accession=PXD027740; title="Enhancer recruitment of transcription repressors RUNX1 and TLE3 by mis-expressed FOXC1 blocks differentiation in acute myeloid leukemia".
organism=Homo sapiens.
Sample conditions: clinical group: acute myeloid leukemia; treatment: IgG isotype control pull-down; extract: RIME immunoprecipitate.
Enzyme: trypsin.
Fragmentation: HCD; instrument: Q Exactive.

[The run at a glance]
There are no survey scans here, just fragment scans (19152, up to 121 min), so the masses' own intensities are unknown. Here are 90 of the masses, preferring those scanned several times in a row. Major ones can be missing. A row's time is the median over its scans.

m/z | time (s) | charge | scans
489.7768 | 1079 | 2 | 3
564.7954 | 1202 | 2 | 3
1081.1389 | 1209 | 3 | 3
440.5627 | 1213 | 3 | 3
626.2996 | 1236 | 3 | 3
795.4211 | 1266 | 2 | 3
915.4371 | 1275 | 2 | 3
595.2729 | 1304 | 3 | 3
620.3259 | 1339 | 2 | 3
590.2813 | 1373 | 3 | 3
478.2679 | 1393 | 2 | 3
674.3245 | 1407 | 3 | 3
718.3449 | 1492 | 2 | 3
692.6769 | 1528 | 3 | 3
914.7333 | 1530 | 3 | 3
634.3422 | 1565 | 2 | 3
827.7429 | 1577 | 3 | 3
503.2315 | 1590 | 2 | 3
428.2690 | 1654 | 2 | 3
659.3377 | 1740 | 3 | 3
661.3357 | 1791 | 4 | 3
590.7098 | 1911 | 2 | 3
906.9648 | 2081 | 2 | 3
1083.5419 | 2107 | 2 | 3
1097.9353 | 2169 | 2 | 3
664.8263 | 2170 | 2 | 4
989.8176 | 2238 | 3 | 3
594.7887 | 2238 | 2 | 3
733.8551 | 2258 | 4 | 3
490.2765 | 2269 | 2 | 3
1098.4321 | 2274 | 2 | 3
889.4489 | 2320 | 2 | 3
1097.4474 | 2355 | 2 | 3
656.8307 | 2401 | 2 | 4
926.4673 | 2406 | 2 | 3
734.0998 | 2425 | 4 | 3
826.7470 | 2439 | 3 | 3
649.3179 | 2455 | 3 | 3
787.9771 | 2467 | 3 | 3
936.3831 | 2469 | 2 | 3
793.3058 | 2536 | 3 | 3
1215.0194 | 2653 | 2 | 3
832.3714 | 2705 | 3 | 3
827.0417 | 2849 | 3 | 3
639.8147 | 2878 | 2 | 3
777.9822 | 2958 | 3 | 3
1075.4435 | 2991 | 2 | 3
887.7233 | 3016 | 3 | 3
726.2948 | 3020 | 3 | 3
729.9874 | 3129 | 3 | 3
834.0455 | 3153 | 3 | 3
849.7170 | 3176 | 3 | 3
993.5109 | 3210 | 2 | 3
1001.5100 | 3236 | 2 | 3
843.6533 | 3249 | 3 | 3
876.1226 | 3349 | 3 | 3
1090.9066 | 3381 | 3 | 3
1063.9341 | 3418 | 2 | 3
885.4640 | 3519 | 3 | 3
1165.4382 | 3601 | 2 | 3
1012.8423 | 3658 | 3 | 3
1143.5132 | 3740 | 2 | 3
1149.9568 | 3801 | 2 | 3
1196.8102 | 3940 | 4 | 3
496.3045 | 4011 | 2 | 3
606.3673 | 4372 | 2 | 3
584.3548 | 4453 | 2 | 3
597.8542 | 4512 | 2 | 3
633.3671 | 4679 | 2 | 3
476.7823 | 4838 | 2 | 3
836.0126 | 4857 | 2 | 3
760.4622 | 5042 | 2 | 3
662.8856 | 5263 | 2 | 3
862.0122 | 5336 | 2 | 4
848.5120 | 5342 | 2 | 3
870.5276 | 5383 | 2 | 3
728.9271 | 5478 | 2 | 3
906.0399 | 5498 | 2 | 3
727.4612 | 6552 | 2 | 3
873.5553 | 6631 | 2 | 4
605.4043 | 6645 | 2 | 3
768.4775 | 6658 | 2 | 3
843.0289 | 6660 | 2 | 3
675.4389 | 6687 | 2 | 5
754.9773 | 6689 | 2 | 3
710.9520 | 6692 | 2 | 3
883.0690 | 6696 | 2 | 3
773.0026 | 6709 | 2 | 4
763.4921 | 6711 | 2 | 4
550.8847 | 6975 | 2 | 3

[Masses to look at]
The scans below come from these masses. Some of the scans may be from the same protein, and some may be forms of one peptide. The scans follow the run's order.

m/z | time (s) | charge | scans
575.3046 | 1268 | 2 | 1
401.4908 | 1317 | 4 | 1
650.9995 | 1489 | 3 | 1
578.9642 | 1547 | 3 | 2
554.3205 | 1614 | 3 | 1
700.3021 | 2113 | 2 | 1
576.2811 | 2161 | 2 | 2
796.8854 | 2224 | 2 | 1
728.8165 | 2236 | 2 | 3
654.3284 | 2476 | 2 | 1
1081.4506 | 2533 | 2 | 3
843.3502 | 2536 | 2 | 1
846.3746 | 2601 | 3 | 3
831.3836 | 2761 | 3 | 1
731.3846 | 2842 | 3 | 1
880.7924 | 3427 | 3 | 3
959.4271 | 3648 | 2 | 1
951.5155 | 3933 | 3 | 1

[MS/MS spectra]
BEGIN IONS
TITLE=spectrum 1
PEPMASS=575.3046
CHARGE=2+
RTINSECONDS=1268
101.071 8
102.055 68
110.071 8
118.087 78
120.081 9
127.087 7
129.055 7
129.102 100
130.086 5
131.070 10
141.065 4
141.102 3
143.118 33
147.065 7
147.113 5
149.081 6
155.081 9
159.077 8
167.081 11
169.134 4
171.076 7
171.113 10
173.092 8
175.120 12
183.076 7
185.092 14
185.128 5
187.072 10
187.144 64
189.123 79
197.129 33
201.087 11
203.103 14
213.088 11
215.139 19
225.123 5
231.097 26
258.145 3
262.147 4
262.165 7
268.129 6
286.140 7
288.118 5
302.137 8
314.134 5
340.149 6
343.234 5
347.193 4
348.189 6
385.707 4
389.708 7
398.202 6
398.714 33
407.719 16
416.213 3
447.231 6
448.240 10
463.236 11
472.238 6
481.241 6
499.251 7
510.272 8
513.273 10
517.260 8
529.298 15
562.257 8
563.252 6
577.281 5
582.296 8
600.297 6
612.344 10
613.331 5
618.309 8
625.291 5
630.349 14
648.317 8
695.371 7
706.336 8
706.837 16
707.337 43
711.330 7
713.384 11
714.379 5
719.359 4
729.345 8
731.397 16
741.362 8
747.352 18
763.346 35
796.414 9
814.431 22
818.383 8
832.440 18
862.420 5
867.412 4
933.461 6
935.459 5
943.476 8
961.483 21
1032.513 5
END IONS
What each peak is:
y1 +V: 118.087
y2 +A: 189.123
y9: 935.459
b2 +TL: 215.139
b3 +K: 343.234
b5 +GE: 529.298
b6 +T: 630.349
b7 +T: 731.397
b8 +T: 832.440
b9 +E: 961.483
b9 2+: 481.241
b10 +A: 1032.513
y2-H2O: 171.113
b2-H2O: 197.129
b6-H2O: 612.344
b7-H2O: 713.384
b8-H2O: 814.431
b8-H2O 2+: 407.719
b9-H2O: 943.476
b9-H2O 2+: 472.238
a2: 187.144
internal GET: 288.118
internal TEA: 302.137
internal KGET: 416.213
imm E: 102.055
Candidates, best first:
1. TLKGETTTEAV (secure, 99%)
Source protein: Immunoglobulin G-binding protein G (spg, P06654, Streptococcus sp.), a common contaminant

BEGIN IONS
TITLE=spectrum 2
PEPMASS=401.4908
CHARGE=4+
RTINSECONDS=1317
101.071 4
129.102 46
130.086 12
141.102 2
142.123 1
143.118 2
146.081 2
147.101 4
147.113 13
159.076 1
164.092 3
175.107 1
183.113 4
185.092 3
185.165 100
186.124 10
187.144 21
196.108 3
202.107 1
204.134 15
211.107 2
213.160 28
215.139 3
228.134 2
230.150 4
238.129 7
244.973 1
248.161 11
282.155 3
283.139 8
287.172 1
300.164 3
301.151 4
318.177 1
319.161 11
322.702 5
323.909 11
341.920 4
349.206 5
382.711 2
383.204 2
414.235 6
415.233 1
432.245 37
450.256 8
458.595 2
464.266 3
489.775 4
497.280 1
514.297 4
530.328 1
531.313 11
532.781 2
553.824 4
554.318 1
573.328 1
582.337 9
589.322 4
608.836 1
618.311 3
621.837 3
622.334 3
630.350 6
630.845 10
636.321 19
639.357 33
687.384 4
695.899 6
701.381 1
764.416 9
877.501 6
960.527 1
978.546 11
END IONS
What each peak is:
y1 +K: 147.113
y2 +T: 248.161
y3 +T: 349.206
y3 2+: 175.107
y4 +T: 450.256
y6 +GE: 636.321
y7 +K: 764.416
y7 2+: 382.711
y8 +L: 877.501
y9 +T: 978.546
y9 2+: 489.775
y10 2+ +K: 553.824
y11 2+ +G: 582.337
y12 2+ +N: 639.357
y13 2+ +I: 695.899
y13 3+: 464.266
b2 +LV: 213.160
y1-H2O: 129.102
y1-NH3: 130.086
y2-H2O: 230.150
y4-H2O: 432.245
y6-H2O: 618.311
y9-H2O: 960.527
y11-H2O 2+: 573.328
y12-H2O 2+: 630.350
y12-NH3 2+: 630.845
y13-NH3 2+: 687.384
a2: 185.165
internal GK: 186.124
internal TL-CO: 187.144
internal TL: 215.139
internal IN: 228.134
internal GKT: 287.172
internal NGK: 300.164
Candidates, best first:
1. LVINGKTLKGETTTK (secure, 99%)
Source protein: Immunoglobulin G-binding protein G (spg, P06654, Streptococcus sp.), a common contaminant

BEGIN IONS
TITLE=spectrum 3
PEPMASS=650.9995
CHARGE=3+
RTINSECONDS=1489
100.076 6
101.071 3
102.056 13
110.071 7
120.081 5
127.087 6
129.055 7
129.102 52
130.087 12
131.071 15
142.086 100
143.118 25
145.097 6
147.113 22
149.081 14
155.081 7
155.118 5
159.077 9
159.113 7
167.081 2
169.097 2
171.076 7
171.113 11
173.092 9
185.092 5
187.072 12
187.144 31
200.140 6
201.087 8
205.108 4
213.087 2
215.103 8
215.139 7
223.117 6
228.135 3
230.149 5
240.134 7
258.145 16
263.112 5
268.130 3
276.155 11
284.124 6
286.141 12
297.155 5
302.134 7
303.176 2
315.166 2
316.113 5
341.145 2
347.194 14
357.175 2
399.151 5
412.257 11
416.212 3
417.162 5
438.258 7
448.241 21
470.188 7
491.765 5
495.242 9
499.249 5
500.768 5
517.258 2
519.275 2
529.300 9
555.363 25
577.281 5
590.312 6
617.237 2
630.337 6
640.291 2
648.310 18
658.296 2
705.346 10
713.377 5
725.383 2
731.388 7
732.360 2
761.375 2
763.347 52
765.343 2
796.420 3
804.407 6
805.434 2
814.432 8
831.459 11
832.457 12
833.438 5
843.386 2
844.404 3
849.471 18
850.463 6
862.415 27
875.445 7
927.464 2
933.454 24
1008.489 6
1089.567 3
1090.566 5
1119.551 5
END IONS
What each peak is:
y1 +K: 147.113
y2 +E: 276.155
y3 +A: 347.194
y4 +T: 448.241
y5 +E: 577.281
y6 +A: 648.310
y7 +D: 763.347
y8 +V: 862.415
y9 +A: 933.454
y10 +K[+58.0055]: 1119.551
b2 +TL: 215.139
b5 +KGE: 529.300
b6 +T: 630.337
b7 +T: 731.388
b8 +T: 832.457
b10 +K[+58.0055]A: 1089.567
y1-H2O: 129.102
y1-NH3: 130.087
y2-H2O: 258.145
y8-H2O: 844.404
b7-H2O: 713.377
b8-H2O: 814.432
b9-H2O 2+: 500.768
a2: 187.144
internal AET-H2O: 284.124
internal AVD: 286.141
internal KGE-H2O: 297.155
internal AET: 302.134
internal KGE: 315.166
internal DAE: 316.113
internal AVDA: 357.175
internal KGET: 416.212
internal DAET: 417.162
imm E: 102.056
Candidates, best first:
1. TLKGETTTK[+58.0055]AVDAETAEK (favoured, 75%)
Source protein: Immunoglobulin G-binding protein G (spg, P06654, Streptococcus sp.), a common contaminant, if the peptide is right

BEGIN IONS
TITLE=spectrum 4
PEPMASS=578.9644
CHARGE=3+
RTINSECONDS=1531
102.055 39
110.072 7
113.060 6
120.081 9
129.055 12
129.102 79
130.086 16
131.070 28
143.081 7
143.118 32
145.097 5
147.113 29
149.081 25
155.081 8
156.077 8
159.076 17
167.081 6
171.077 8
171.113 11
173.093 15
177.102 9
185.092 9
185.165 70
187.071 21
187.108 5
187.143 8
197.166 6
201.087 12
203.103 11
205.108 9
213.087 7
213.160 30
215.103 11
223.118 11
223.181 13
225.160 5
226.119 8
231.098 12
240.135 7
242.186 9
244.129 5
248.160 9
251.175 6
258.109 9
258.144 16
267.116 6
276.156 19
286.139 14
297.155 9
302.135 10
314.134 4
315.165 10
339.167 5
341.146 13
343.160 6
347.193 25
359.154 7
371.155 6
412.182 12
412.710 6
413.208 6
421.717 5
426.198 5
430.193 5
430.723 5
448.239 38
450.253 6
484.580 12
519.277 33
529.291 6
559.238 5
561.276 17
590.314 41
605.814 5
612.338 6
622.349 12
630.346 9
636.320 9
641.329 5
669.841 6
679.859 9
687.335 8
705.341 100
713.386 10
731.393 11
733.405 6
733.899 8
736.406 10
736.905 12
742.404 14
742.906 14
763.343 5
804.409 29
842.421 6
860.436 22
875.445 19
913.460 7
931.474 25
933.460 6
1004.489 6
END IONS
What each peak is:
y1 +K: 147.113
y2 +E: 276.156
y3 +A: 347.193
y4 +T: 448.239
y5 +A: 519.277
y6 +A: 590.314
y7 +D: 705.341
y8 +V: 804.409
y9 +A: 875.445
y10 +E: 1004.489
b2 +LK: 242.186
b6: 630.346
b7 +T: 731.393
b8 +E: 860.436
b8 2+: 430.723
b9 +A: 931.474
y1-H2O: 129.102
y1-NH3: 130.086
y2-H2O: 258.144
y7-H2O: 687.335
b2-NH3: 225.160
b6-H2O: 612.338
b7-H2O: 713.386
b8-H2O: 842.421
b8-H2O 2+: 421.717
b9-H2O: 913.460
internal AAT-H2O: 226.119
internal AAT: 244.129
internal DAA: 258.109
internal AVD: 286.139
internal KGE-H2O: 297.155
internal TEA: 302.135
internal KGE: 315.165
internal DAAT: 359.154
imm E: 102.055
Candidates, best first:
1. LKGETTTEAVDAATAEK (secure, 99%)
Source protein: Immunoglobulin G-binding protein G (spg, P06654, Streptococcus sp.), a common contaminant

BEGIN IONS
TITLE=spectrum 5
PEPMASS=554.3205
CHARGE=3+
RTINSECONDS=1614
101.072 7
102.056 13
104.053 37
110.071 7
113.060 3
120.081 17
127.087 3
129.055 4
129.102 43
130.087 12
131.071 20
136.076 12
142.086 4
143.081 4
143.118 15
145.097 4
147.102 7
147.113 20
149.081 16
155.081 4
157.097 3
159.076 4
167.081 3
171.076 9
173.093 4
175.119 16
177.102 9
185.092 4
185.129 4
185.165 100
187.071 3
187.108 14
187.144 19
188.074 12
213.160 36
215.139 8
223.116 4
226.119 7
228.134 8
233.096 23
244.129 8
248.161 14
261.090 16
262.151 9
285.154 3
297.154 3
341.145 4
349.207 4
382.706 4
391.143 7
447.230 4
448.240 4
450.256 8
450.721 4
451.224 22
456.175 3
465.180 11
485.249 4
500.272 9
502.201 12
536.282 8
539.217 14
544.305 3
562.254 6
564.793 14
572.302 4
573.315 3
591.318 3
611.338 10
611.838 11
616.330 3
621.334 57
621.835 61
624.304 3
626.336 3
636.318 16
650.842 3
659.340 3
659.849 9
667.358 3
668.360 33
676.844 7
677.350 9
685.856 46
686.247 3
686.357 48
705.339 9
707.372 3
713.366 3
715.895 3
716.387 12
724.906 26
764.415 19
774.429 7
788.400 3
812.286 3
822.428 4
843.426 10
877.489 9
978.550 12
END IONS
Against scan 2, the neutral mass is about 58.01 Da heavier. Shared peaks include scan 2's y2, y3, y4, y6, y7, y7 2+, y8 and y9. Moved by the same mass, divided by the ion's charge: scan 2's y11 2+ to 611.338, y12 2+ to 668.360, y13 2+ to 724.906.
What each peak is:
y1 +K: 147.113
y2 +T: 248.161
y3 +T: 349.207
y4 +T: 450.256
y6 +GE: 636.318
y7 +K: 764.415
y7 2+: 382.706
y8 +L: 877.489
y9 +T: 978.550
y11 2+ +GK[+58.0055]: 611.338
y12 2+ +N: 668.360
y13 2+ +I: 724.906
y14 2+ +V: 774.429
b2 +LV: 213.160
y1-H2O: 129.102
y1-NH3: 130.087
y12-NH3 2+: 659.849
y13-H2O 2+: 715.895
y13-NH3 2+: 716.387
a2: 185.165
internal ING: 285.154
imm E: 102.056
y11 2+ M+1: 611.838
Candidates, best first:
1. LVINGK[+58.0055]TLKGETTTK (favoured, 75%)
Source protein: Immunoglobulin G-binding protein G (spg, P06654, Streptococcus sp.), a common contaminant, if the peptide is right

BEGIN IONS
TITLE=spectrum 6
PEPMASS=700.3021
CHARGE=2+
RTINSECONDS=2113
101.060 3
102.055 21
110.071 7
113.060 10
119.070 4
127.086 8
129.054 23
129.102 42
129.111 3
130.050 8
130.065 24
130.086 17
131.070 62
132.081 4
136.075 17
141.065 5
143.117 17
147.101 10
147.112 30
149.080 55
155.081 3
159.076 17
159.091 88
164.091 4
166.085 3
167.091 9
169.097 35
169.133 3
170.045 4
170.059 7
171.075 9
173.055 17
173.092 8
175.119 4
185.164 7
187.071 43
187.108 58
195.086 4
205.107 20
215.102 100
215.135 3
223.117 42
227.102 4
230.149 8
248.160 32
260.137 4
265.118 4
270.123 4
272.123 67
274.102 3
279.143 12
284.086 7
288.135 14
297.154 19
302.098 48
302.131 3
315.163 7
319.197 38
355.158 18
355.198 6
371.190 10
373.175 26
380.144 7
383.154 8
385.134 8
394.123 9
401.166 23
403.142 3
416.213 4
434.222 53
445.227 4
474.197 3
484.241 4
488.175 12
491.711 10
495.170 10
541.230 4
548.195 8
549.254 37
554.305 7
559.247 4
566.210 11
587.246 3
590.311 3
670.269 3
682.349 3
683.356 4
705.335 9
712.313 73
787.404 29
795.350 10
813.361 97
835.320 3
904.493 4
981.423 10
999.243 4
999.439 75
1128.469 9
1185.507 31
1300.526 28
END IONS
What each peak is:
y1 +K: 147.112
y2 +T: 248.160
y3 +A: 319.197
y4 +D: 434.222
y5 +D: 549.254
y6 +Y: 712.313
y7 +T: 813.361
y8 +W: 999.439
y10 +GE: 1185.507
y11 +D: 1300.526
b2 +VD: 215.102
b3 +G: 272.123
b4 +E: 401.166
b5 +W: 587.246
y1-H2O: 129.102
y1-NH3: 130.086
y2-H2O: 230.149
y4-H2O: 416.213
y7-H2O: 795.350
y8-H2O: 981.423
y8-NH3 2+: 491.711
b4-H2O: 383.154
a2: 187.108
a5: 559.247
internal AT-H2O: 155.081
internal GE-CO: 159.076
internal DG: 173.055
internal AT: 173.092
internal GE: 187.071
internal WT-CO: 260.137
internal TY: 265.118
internal WT-H2O: 270.123
internal DGE-H2O: 284.086
internal WT: 288.135
internal DGE: 302.098
internal TYD: 380.144
internal YDD: 394.123
internal DDAT: 403.142
internal GEWT: 474.197
internal DGEW: 488.175
internal TYDD: 495.170
imm E: 102.055
imm Y: 136.075
imm W: 159.091
Candidates, best first:
1. VDGEWTYDDATK (secure, 99%)
Source protein: Immunoglobulin G-binding protein G (spg, P06654, Streptococcus sp.), a common contaminant

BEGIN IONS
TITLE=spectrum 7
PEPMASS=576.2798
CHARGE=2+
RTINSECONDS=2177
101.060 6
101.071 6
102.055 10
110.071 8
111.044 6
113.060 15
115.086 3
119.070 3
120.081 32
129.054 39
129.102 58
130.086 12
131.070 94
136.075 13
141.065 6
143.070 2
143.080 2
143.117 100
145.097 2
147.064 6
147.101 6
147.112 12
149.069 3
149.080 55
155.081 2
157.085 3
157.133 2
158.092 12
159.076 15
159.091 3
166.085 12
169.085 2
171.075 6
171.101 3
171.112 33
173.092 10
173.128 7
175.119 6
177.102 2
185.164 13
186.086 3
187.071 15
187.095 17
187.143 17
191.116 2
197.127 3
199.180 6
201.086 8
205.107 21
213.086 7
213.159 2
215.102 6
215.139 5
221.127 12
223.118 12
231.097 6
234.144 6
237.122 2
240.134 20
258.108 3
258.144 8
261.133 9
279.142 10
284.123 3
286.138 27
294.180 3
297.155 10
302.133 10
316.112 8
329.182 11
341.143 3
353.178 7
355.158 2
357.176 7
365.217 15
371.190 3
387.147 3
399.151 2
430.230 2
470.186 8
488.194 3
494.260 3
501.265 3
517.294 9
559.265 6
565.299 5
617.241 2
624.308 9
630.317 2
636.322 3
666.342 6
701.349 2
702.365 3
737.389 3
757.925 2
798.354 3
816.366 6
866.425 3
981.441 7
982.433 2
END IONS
What each peak is:
y1 +F: 166.085
y2 +A: 237.122
y3 +K: 365.217
y4 +E: 494.260
y5 +A: 565.299
y6 +T: 666.342
y8 +AE: 866.425
y9 +D: 981.441
b2 +AV: 171.112
b3 +D: 286.138
b4 +A: 357.176
a2: 143.117
a3: 258.144
a4: 329.182
internal AET-H2O: 284.123
internal AET: 302.133
internal DAE: 316.112
internal TAEK: 430.230
imm E: 102.055
imm F: 120.081
Candidates, best first:
1. AVDAETAEKAF (probable, 95%)
Source protein: Immunoglobulin G-binding protein G (spg, P06654, Streptococcus sp.), a common contaminant

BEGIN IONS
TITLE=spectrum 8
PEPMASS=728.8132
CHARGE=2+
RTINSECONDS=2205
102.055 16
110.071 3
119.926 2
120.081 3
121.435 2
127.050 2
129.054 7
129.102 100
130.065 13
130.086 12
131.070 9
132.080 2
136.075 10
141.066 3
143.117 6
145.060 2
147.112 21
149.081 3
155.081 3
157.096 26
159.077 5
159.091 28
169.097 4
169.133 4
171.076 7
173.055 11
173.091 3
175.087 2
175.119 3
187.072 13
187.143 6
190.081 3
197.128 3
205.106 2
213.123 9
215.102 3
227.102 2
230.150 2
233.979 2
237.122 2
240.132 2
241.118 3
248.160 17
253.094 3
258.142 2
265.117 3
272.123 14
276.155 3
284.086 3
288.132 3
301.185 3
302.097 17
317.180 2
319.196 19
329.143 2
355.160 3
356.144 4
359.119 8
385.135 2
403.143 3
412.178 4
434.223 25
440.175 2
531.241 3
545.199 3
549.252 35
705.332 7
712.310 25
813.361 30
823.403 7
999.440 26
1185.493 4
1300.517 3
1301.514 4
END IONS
Against scan 6, the neutral mass is about 57.02 Da heavier. Recurring here: scan 6's y3, y4, y5, y6, y7, y8, y10 and y11. Moved by the same mass: that scan's b2 to 272.123 (b3 here), b3 to 329.143 (b4 here).
What each peak is:
y1 +K: 147.112
y2 +T: 248.160
y3 +A: 319.196
y4 +D: 434.223
y5 +D: 549.252
y6 +Y: 712.310
y7 +T: 813.361
y8 +W: 999.440
y10 +GE: 1185.493
y11 +D: 1300.517
b2 +GV: 157.096
b3 +D: 272.123
b4 +G: 329.143
y1-NH3: 130.086
y2-H2O: 230.150
y3-H2O: 301.185
y5-H2O: 531.241
b5-H2O: 440.175
a2: 129.102
internal DG-CO: 145.060
internal AT-H2O: 155.081
internal GE-CO: 159.077
internal DG: 173.055
internal AT: 173.091
internal GE: 187.072
internal VD: 215.102
internal TY-CO: 237.122
internal TY: 265.117
internal DGE-H2O: 284.086
internal WT: 288.132
internal DGE: 302.097
internal DDAT: 403.143
imm E: 102.055
imm Y: 136.075
imm W: 159.091
y11 M+1: 1301.514
Candidates, best first:
1. GVDGEWTYDDATK (secure, 99%)
Source protein: Immunoglobulin G-binding protein G (spg, P06654, Streptococcus sp.), a common contaminant

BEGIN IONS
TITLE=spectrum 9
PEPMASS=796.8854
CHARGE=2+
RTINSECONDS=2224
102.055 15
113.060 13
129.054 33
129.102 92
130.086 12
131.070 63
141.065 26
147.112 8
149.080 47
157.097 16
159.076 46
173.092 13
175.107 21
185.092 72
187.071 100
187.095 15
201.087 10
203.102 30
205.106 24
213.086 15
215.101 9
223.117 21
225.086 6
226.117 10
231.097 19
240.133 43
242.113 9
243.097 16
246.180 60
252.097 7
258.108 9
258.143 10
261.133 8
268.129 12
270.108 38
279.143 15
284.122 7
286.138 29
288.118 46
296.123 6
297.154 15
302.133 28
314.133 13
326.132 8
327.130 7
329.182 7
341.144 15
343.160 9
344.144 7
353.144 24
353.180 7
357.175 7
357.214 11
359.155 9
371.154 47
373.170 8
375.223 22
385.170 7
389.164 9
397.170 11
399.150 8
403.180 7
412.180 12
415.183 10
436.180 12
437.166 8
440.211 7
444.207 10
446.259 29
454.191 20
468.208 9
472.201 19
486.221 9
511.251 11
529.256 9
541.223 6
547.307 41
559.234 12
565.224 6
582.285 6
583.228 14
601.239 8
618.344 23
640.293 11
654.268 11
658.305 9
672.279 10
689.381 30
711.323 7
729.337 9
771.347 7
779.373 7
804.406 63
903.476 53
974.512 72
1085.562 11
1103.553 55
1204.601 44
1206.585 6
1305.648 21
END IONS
What each peak is:
y2 +KV: 246.180
y3 +E: 375.223
y4 +A: 446.259
y5 +T: 547.307
y6 +A: 618.344
y7 +A: 689.381
y8 +D: 804.406
y9 +V: 903.476
y10 +A: 974.512
y11 +E: 1103.553
y12 +T: 1204.601
y13 +T: 1305.648
b2 +GE: 187.071
b3 +T: 288.118
b4 +T: 389.164
y3-H2O: 357.214
b3-H2O: 270.108
b4-H2O: 371.154
b5-H2O: 472.201
b6-H2O: 601.239
b7-H2O: 672.279
b8-H2O: 771.347
b15-H2O 2+: 729.337
a2: 159.076
internal AT: 173.092
internal TT-CO: 175.107
internal TT-H2O: 185.092
internal EA: 201.087
internal TT: 203.102
internal ET-H2O: 213.086
internal VD: 215.101
internal ET: 231.097
internal EK-H2O: 240.133
internal DAA: 258.108
internal EK: 258.143
internal TEA-H2O: 284.122
internal AVD: 286.138
internal TEA: 302.133
internal AEK: 329.182
internal AVDA: 357.175
internal DAAT: 359.155
internal ATAE: 373.170
internal TTEA: 403.180
internal EAVD: 415.183
imm E: 102.055
Candidates, best first:
1. GETTTEAVDAATAEKV (secure, 99%)
Source protein: Immunoglobulin G-binding protein G (spg, P06654, Streptococcus sp.), a common contaminant

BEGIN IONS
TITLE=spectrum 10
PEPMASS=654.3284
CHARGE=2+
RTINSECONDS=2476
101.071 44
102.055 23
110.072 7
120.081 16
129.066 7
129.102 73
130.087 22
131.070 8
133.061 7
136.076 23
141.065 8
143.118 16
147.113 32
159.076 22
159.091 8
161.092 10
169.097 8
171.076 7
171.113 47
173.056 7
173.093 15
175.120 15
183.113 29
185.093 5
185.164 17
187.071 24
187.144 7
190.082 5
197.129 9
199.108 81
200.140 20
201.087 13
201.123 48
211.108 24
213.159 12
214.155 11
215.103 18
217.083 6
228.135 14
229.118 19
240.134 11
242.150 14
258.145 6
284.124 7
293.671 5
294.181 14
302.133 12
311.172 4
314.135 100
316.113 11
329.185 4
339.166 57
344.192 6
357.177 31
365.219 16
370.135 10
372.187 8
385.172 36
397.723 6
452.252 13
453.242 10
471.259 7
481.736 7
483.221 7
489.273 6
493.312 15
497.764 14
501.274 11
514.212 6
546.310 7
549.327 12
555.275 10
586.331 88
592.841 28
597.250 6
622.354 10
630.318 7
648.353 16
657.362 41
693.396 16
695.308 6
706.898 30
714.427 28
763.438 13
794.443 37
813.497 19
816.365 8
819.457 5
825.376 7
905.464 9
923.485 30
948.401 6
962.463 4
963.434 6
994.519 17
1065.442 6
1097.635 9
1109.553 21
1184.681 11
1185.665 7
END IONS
What each peak is:
y1 +K: 147.113
y2 +F: 294.181
y3 +A: 365.219
y4 +K: 493.312
y5 +E: 622.354
y6 +A: 693.396
y7 +T: 794.443
y7 2+: 397.723
y8 +E: 923.485
y9 +A: 994.519
y9 2+: 497.764
y10 +D: 1109.553
y10 2+: 555.275
b2 +[+27.9949]-AV: 199.108
b3 +D: 314.135
b4 +A: 385.172
b5 +E: 514.212
y1-H2O: 129.102
y1-NH3: 130.087
y8-H2O: 905.464
y8-H2O 2+: 453.242
b6-H2O: 597.250
a2: 171.113
a4: 357.177
internal AET-H2O: 284.124
internal AET: 302.133
internal DAE: 316.113
imm E: 102.055
imm F: 120.081
Candidates, best first:
1. [+27.9949]-AVDAETAEKAFK (probable, 85%)
Source protein: Immunoglobulin G-binding protein G (spg, P06654, Streptococcus sp.), a common contaminant

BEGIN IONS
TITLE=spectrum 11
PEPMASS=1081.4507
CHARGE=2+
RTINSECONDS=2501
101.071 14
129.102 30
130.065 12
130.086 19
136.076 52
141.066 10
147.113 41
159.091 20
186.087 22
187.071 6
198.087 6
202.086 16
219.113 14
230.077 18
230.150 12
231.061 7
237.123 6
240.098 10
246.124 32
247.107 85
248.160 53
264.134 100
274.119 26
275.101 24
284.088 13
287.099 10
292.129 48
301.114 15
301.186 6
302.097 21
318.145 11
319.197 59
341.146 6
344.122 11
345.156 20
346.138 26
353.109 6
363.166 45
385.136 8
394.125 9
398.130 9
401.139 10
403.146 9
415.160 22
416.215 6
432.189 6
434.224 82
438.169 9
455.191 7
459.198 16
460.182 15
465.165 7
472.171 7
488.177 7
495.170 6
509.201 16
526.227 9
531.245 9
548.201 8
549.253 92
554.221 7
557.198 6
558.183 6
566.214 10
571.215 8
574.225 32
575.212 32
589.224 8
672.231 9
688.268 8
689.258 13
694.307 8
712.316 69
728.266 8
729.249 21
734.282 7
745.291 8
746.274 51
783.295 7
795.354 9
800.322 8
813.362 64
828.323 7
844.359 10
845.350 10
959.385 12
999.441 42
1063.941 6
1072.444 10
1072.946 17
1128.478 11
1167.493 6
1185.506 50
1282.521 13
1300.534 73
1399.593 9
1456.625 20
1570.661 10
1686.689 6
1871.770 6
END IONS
Against scan 8, the neutral mass is about 705.27 Da heavier. Recurring here: scan 8's y3, y4, y5, y6, y7, y8, y10 and y11.
What each peak is:
y1 +K: 147.113
y2 +T: 248.160
y3 +A: 319.197
y4 +D: 434.224
y5 +D: 549.253
y6 +Y: 712.316
y7 +T: 813.362
y8 +W: 999.441
y9 +E: 1128.478
y10 +G: 1185.506
y11 +D: 1300.534
y12 +V: 1399.593
y13 +G: 1456.625
y14 +N: 1570.661
b2 +QY: 292.129
b3 +A: 363.166
y1-H2O: 129.102
y1-NH3: 130.086
y2-H2O: 230.150
y3-H2O: 301.186
y4-H2O: 416.215
y5-H2O: 531.245
y6-H2O: 694.307
y7-H2O: 795.354
y10-H2O: 1167.493
y11-H2O: 1282.521
b2-H2O: 274.119
b2-NH3: 275.101
b3-H2O: 345.156
b3-NH3: 346.138
b4-H2O: 459.198
b4-NH3: 460.182
b5-H2O: 574.225
b5-NH3: 575.212
b6-H2O: 688.268
b6-NH3: 689.258
b7-H2O: 745.291
b7-NH3: 746.274
b8-H2O: 844.359
b9-H2O: 959.385
a1: 101.071
a2: 264.134
parent-H2O 2+: 1072.444
parent-NH3 2+: 1072.946
internal AN: 186.087
internal GE: 187.071
internal ND: 230.077
internal DD: 231.061
internal DGE-H2O: 284.088
internal DNG: 287.099
internal AND: 301.114
internal DGE: 302.097
internal NDN: 344.122
internal YDD: 394.125
internal NDNG: 401.139
internal DDAT: 403.146
internal ANDN: 415.160
internal YDDA: 465.165
internal DGEW: 488.177
internal TYDD: 495.170
imm Y: 136.076
imm W: 159.091
Candidates, best first:
1. QYANDNGVDGEWTYDDATK (secure, 99%)
Source protein: Immunoglobulin G-binding protein G (spg, P06654, Streptococcus sp.), a common contaminant

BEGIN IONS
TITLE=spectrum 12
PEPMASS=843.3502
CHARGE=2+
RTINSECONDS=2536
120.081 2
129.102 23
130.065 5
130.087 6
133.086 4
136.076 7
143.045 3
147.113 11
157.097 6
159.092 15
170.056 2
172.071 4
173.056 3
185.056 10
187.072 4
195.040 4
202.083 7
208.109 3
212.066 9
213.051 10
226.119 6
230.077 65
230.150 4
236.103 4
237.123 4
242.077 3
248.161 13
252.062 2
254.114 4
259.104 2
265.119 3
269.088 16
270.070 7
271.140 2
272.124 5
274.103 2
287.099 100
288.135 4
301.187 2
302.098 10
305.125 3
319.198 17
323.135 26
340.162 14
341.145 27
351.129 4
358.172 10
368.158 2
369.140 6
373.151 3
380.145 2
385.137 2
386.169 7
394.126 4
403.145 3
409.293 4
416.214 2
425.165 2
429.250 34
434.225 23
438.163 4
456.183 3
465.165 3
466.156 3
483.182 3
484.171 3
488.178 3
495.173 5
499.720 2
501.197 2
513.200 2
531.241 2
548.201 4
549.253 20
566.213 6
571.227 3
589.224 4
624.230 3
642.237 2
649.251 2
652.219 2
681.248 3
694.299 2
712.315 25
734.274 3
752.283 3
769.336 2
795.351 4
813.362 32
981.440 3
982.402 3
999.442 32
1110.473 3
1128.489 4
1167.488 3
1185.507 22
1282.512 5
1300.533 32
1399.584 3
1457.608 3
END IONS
Compared with scan 8, this peptide measures about 229.07 Da heavier. The peaks in common include that scan's y3, y4, y5, y6, y7, y8, y10 and y11. Shifted by that mass: that scan's b2 to 386.169 (b4 here), b3 to 501.197 (b5 here).
What each peak is:
y1 +K: 147.113
y2 +T: 248.161
y3 +A: 319.198
y4 +D: 434.225
y5 +D: 549.253
y6 +Y: 712.315
y7 +T: 813.362
y8 +W: 999.442
y9 +E: 1128.489
y10 +G: 1185.507
y11 +D: 1300.533
b2 +DN: 230.077
b3 +G: 287.099
b4 +V: 386.169
b5 +D: 501.197
y1-H2O: 129.102
y1-NH3: 130.087
y2-H2O: 230.150
y3-H2O: 301.187
y4-H2O: 416.214
y5-H2O: 531.241
y6-H2O: 694.299
y7-H2O: 795.351
y8-H2O: 981.440
y9-H2O: 1110.473
y10-H2O: 1167.488
y11-H2O: 1282.512
b2-H2O: 212.066
b2-NH3: 213.051
b3-H2O: 269.088
b3-NH3: 270.070
b4-H2O: 368.158
b4-NH3: 369.140
b5-H2O: 483.182
b5-NH3: 484.171
a2: 202.083
a3: 259.104
a4: 358.172
internal GV: 157.097
internal NG: 172.071
internal DG: 173.056
internal GE: 187.072
internal TY-CO: 237.123
internal TY: 265.119
internal NGV: 271.140
internal GVD: 272.124
internal WT: 288.135
internal DGE: 302.098
internal GEW: 373.151
internal TYD: 380.145
internal YDD: 394.126
internal DDAT: 403.145
internal YDDA: 465.165
internal DGEW: 488.178
internal TYDD: 495.173
imm Y: 136.076
imm W: 159.092
Candidates, best first:
1. DNGVDGEWTYDDATK (secure, 99%)
Source protein: Immunoglobulin G-binding protein G (spg, P06654, Streptococcus sp.), a common contaminant

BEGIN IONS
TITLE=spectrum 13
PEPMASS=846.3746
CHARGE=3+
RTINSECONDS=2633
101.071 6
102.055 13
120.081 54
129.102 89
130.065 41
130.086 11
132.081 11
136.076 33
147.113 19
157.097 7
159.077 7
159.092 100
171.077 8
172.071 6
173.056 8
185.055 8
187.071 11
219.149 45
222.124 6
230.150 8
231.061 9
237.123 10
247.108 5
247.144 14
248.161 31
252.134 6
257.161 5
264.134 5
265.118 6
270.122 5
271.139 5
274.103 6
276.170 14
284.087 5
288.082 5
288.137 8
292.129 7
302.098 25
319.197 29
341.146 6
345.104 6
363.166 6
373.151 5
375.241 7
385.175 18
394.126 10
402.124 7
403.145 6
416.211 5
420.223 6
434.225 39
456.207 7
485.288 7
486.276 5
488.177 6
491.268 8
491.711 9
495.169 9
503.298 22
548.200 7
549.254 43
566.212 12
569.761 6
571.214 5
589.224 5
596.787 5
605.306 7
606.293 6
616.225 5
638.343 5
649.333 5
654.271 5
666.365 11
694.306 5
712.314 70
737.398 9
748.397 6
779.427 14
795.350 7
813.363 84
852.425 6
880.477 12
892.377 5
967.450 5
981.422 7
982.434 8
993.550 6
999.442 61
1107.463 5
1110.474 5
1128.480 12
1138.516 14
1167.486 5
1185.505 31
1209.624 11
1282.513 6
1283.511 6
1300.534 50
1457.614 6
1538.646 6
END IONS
Against scan 11, the neutral mass is about 375.22 Da heavier. Shared peaks include that scan's y4, y5, y6, y7, y8, y9, y10 and y11.
What each peak is:
y1 +K: 147.113
y2 +T: 248.161
y3 +A: 319.197
y4 +D: 434.225
y5 +D: 549.254
y6 +Y: 712.314
y7 +T: 813.363
y8 +W: 999.442
y9 +E: 1128.480
y10 +G: 1185.505
y11 +D: 1300.534
b2 +VF: 247.144
b3 +K: 375.241
b4 +Q: 503.298
b5 +Y: 666.365
b6 +A: 737.398
b7 +N[+0.9840]: 852.425
b8 +D: 967.450
b10 +NG: 1138.516
b10 2+: 569.761
y1-H2O: 129.102
y1-NH3: 130.086
y2-H2O: 230.150
y4-H2O: 416.211
y6-H2O: 694.306
y7-H2O: 795.350
y8-NH3 2+: 491.711
y9-H2O: 1110.474
y10-H2O: 1167.486
y11-H2O: 1282.513
y11-NH3: 1283.511
b4-H2O: 485.288
b4-NH3: 486.276
b5-NH3: 649.333
a2: 219.149
internal GV: 157.097
internal AN[+0.9840]-CO: 159.077
internal NG: 172.071
internal DG: 173.056
internal AN[+0.9840]: 187.071
internal N[+0.9840]D: 231.061
internal TY-CO: 237.123
internal TY-H2O: 247.108
internal KQ: 257.161
internal QY-CO: 264.134
internal TY: 265.118
internal NGV: 271.139
internal FK: 276.170
internal QY: 292.129
internal AN[+0.9840]D: 302.098
internal N[+0.9840]DN: 345.104
internal QYA: 363.166
internal GEW: 373.151
internal YDD: 394.126
internal N[+0.9840]DNG: 402.124
internal DDAT: 403.145
internal KQY: 420.223
internal DGEW: 488.177
internal TYDD: 495.169
imm Q: 101.071
imm E: 102.055
imm F: 120.081
imm Y: 136.076
imm W: 159.092
Candidates, best first:
1. VFKQYAN[+0.9840]DNGVDGEWTYDDATK (probable, 95%)
Source protein: Immunoglobulin G-binding protein G (spg, P06654, Streptococcus sp.), a common contaminant

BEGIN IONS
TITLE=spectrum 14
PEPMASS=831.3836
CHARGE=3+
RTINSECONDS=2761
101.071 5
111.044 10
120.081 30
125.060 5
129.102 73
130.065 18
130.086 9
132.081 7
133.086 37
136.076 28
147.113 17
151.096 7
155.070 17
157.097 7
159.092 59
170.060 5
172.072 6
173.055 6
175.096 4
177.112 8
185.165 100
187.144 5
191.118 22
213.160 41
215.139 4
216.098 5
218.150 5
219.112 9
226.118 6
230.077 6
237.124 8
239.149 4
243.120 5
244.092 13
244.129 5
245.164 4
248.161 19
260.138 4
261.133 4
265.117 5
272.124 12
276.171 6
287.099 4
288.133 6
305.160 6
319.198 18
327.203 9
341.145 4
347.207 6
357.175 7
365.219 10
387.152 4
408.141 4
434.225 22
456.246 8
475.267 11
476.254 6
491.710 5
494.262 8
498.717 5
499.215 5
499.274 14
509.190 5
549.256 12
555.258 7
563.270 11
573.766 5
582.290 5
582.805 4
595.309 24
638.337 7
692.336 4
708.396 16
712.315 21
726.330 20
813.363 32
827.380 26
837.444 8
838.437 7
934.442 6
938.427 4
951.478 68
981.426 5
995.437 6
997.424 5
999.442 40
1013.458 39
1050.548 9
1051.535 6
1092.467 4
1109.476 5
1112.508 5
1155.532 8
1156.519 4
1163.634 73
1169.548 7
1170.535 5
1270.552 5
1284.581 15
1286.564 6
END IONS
What each peak is: no ion series assigned
Candidates, best first: unknown

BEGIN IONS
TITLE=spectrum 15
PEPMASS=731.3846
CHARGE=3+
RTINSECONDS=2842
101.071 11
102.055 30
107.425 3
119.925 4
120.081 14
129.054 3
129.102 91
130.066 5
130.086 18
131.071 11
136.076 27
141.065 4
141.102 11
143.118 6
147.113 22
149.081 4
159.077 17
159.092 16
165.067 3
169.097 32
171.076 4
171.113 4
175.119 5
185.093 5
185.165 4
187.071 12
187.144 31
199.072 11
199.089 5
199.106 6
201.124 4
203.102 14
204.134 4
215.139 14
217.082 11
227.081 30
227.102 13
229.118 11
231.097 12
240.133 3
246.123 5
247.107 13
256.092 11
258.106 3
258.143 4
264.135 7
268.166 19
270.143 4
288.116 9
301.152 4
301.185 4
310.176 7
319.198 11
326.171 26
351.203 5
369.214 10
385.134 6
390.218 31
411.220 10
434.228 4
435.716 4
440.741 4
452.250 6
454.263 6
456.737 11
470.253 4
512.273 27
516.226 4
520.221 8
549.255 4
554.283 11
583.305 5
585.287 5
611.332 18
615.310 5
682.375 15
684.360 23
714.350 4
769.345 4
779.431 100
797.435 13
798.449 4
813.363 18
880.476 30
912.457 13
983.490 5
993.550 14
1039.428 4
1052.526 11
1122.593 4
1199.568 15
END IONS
What each peak is:
y1 +K: 147.113
y2 +Y: 310.176
y3 +T: 411.220
y4 +T: 512.273
y5 +V: 611.332
y6 +A: 682.375
y7 +P: 779.431
y7 2+: 390.218
y8 +T: 880.476
y8 2+: 440.741
y9 +L: 993.550
y10 +E: 1122.593
b2 +TE: 231.097
b5 +KPE: 585.287
b6 +V: 684.360
b7 +I: 797.435
b8 +D: 912.457
b8 2+: 456.737
b9 +A: 983.490
b11 +SE: 1199.568
y1-H2O: 129.102
y1-NH3: 130.086
b10-H2O: 1052.526
a2: 203.102
internal PAV: 268.166
internal TPA: 270.143
internal ASE: 288.116
internal PEV: 326.171
internal TPAV: 369.214
internal KPEV: 454.263
internal PEVID: 554.283
imm E: 102.055
imm Y: 136.076
Candidates, best first:
1. TEKPEVIDASELTPAVTTYK (secure, 99%)
Source protein: Immunoglobulin G-binding protein G (spg, P06654, Streptococcus sp.), a common contaminant

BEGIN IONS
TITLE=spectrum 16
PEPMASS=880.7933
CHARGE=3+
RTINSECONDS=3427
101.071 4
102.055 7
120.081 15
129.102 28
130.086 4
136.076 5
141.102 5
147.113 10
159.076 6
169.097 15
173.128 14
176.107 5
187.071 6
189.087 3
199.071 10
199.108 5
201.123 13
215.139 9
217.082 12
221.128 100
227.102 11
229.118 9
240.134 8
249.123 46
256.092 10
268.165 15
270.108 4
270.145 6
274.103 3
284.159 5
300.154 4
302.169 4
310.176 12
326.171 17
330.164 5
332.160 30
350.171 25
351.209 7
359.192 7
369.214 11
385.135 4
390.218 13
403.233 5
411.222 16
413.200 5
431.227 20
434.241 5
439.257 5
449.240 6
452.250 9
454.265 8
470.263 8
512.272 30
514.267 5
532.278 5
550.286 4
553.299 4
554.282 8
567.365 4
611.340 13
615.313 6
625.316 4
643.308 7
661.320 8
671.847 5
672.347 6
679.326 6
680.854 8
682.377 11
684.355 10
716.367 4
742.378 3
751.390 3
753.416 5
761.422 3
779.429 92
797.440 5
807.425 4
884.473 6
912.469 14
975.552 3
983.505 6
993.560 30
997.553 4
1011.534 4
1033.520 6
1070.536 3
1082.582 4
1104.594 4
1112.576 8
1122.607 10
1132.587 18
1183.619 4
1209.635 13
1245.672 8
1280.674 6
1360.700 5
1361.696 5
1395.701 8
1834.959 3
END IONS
Relative to scan 15, this peptide measures about 448.23 Da heavier. Recurring here: scan 15's y3, y4, y5, y6, y7, y7 2+, y9 and y10. Moved by the same mass: that scan's b2 to 679.326 (b6 here), b5 to 1033.520 (b9 here), b6 to 1132.587 (b10 here), b7 to 1245.672 (b11 here), b8 to 1360.700 (b12 here).
What each peak is:
y1 +K: 147.113
y2 +Y: 310.176
y3 +T: 411.222
y4 +T: 512.272
y5 +V: 611.340
y6 +A: 682.377
y7 +P: 779.429
y7 2+: 390.218
y9 +LT: 993.560
y10 +E: 1122.607
y11 +S: 1209.635
y12 +A: 1280.674
y13 +D: 1395.701
b2 +TF: 249.123
b3 +T: 350.171
b4 +V: 449.240
b5 +T: 550.286
b6 +E: 679.326
b7 +K: 807.425
b9 +PE: 1033.520
b10 +V: 1132.587
b11 +I: 1245.672
b12 +D: 1360.700
b12 2+: 680.854
b13 2+ +A: 716.367
y1-H2O: 129.102
y1-NH3: 130.086
y7-H2O: 761.422
y9-H2O: 975.552
y10-H2O: 1104.594
b3-H2O: 332.160
b4-H2O: 431.227
b5-H2O: 532.278
b6-H2O: 661.320
b12-H2O 2+: 671.847
a2: 221.128
internal PA-CO: 141.102
internal AS: 159.076
internal PA: 169.097
internal TV-CO: 173.128
internal DA: 187.071
internal SE-CO: 189.087
internal SE-H2O: 199.071
internal TP: 199.108
internal TV: 201.123
internal LT: 215.139
internal SE: 217.082
internal PE: 227.102
internal EV: 229.118
internal DAS-H2O: 256.092
internal PAV: 268.165
internal TPA: 270.145
internal DAS: 274.103
internal TVT-H2O: 284.159
internal IDA: 300.154
internal TVT: 302.169
internal PEV: 326.171
internal VTE: 330.164
internal TEK: 359.192
internal TPAV: 369.214
internal PEVI: 439.257
internal KPEV: 454.265
internal PAVTT: 470.263
internal PEVID: 554.282
internal PEVIDA: 625.316
imm E: 102.055
imm F: 120.081
imm Y: 136.076
b12-H2O 2+ M+1: 672.347
b12 M+1: 1361.696
Candidates, best first:
1. TFTVTEKPEVIDASELTPAVTTYK (secure, 99%)
Source protein: Immunoglobulin G-binding protein G (spg, P06654, Streptococcus sp.), a common contaminant

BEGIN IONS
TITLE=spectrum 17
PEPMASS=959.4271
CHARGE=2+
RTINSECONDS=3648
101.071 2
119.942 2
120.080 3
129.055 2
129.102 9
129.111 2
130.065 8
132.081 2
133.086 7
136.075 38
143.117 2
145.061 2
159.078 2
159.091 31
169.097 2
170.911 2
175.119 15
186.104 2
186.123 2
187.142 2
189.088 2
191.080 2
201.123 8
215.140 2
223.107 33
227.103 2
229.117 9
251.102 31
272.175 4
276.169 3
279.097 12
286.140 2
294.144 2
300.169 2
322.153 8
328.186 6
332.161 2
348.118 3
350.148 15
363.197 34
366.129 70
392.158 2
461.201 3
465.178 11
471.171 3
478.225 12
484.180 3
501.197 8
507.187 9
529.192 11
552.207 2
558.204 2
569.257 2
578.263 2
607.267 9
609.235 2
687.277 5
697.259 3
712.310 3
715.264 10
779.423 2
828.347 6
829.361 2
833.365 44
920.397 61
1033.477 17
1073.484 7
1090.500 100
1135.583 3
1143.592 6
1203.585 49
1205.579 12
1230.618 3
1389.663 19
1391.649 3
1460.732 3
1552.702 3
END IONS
What each peak is:
y1 +R: 175.119
y2 +T: 276.169
y3 +S: 363.197
y4 +D: 478.225
y5 +E: 607.267
y7 +PE: 833.365
y8 +S: 920.397
y9 +L: 1033.477
y10 +G: 1090.500
y11 +L: 1203.585
y12 +W: 1389.663
b2 +SY: 251.102
b3 +D: 366.129
b4 +Y: 529.192
b5 +W: 715.264
b6 +L: 828.347
y4-NH3: 461.201
b3-H2O: 348.118
b5-H2O: 697.259
a2: 223.107
a4: 501.197
a5: 687.277
internal ST: 189.088
internal LS: 201.123
internal PE: 227.103
internal WL-CO: 272.175
internal YD: 279.097
internal WL: 300.169
internal YW-CO: 322.153
internal YW: 350.148
internal DYW: 465.178
internal PEED: 471.171
internal PEEDS: 558.204
internal DYWL: 578.263
imm Y: 136.075
imm W: 159.091
Candidates, best first:
1. SYDYWLGLSPEEDSTR (secure, 99%)
Source protein: C-type lectin domain family 12 member A (CLEC12A, Q5QGZ9)

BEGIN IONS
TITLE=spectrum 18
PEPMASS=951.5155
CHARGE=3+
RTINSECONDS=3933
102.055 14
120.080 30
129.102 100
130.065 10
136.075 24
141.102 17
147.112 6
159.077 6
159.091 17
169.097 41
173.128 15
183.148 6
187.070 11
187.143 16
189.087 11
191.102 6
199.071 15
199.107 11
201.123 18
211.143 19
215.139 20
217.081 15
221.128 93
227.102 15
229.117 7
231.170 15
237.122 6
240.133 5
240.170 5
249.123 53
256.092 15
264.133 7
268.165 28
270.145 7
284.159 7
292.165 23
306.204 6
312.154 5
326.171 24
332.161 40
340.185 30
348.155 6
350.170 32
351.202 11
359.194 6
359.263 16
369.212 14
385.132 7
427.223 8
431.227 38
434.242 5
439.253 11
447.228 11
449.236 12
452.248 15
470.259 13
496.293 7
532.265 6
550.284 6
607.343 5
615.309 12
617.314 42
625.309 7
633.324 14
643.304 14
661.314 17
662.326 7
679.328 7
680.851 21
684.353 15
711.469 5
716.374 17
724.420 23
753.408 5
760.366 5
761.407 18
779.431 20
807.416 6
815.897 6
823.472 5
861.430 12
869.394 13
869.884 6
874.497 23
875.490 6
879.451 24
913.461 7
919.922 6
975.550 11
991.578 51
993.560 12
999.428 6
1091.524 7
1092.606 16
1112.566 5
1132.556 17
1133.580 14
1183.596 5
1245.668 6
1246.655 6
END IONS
Against scan 16, this peptide measures about 212.17 Da heavier. Recurring here: that scan's b3, b4, b5, b6, b7, b11, b12 2+ and b13 2+. Moved by the same mass, divided by the ion's charge: scan 16's y7 to 991.578 (y9 here), y7 2+ to 496.293 (y9 2+ here).
What each peak is:
y2 +LV: 231.170
y3 +K: 359.263
y6 +TTY: 724.420
y9 +PAV: 991.578
y9 2+: 496.293
b2 +TF: 249.123
b3 +T: 350.170
b4 +V: 449.236
b5 +T: 550.284
b6 +E: 679.328
b7 +K: 807.416
b11: 1245.668
b12 2+ +D: 680.851
b13 2+ +A: 716.374
y8-NH3 2+: 439.253
b3-H2O: 332.161
b4-H2O: 431.227
b6-H2O: 661.314
b15-NH3 2+: 815.897
a2: 221.128
a7: 779.431
internal PAV: 268.165
internal TPA: 270.145
internal PEV: 326.171
internal TEK: 359.194
internal TPAV: 369.212
internal PAVTT: 470.259
internal PAVTTY: 633.324
imm E: 102.055
imm F: 120.080
imm Y: 136.075
Candidates, best first:
1. TFTVTEKPEVIDASELTPAVTTYKLV (secure, 99%)
Source protein: Immunoglobulin G-binding protein G (spg, P06654, Streptococcus sp.), a common contaminant

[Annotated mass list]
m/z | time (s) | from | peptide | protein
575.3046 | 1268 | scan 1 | TLKGETTTEAV | spg of Streptococcus sp., a contaminant
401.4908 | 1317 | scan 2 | LVINGKTLKGETTTK | spg of Streptococcus sp., a contaminant
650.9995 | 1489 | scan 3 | TLKGETTTK[+58.0055]AVDAETAEK (uncertain) | spg of Streptococcus sp., a contaminant, if the peptide is right
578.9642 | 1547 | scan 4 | LKGETTTEAVDAATAEK | spg of Streptococcus sp., a contaminant
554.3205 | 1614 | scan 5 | LVINGK[+58.0055]TLKGETTTK (uncertain) | spg of Streptococcus sp., a contaminant, if the peptide is right
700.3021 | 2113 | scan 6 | VDGEWTYDDATK | spg of Streptococcus sp., a contaminant
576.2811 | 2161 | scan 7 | AVDAETAEKAF | spg of Streptococcus sp., a contaminant
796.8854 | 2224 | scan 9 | GETTTEAVDAATAEKV | spg of Streptococcus sp., a contaminant
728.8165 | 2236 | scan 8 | GVDGEWTYDDATK | spg of Streptococcus sp., a contaminant
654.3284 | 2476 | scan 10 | [+27.9949]-AVDAETAEKAFK | spg of Streptococcus sp., a contaminant
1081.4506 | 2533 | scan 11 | QYANDNGVDGEWTYDDATK | spg of Streptococcus sp., a contaminant
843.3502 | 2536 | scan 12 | DNGVDGEWTYDDATK | spg of Streptococcus sp., a contaminant
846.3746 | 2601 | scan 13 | VFKQYAN[+0.9840]DNGVDGEWTYDDATK | spg of Streptococcus sp., a contaminant
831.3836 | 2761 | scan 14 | unknown | -
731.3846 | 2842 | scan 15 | TEKPEVIDASELTPAVTTYK | spg of Streptococcus sp., a contaminant
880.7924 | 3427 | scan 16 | TFTVTEKPEVIDASELTPAVTTYK | spg of Streptococcus sp., a contaminant
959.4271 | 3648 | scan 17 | SYDYWLGLSPEEDSTR | CLEC12A
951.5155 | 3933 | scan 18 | TFTVTEKPEVIDASELTPAVTTYKLV | spg of Streptococcus sp., a contaminant

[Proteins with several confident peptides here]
- Scans 1, 2, 4, 6, 7, 8, 9, 10, 11, 12, 13, 15, 16 and 18: 14 peptides of Immunoglobulin G-binding protein G (spg, P06654, Streptococcus sp.), a common contaminant. These scans cover residues 237-327 of its 448 residues. Scans 3 and 5 may belong here too.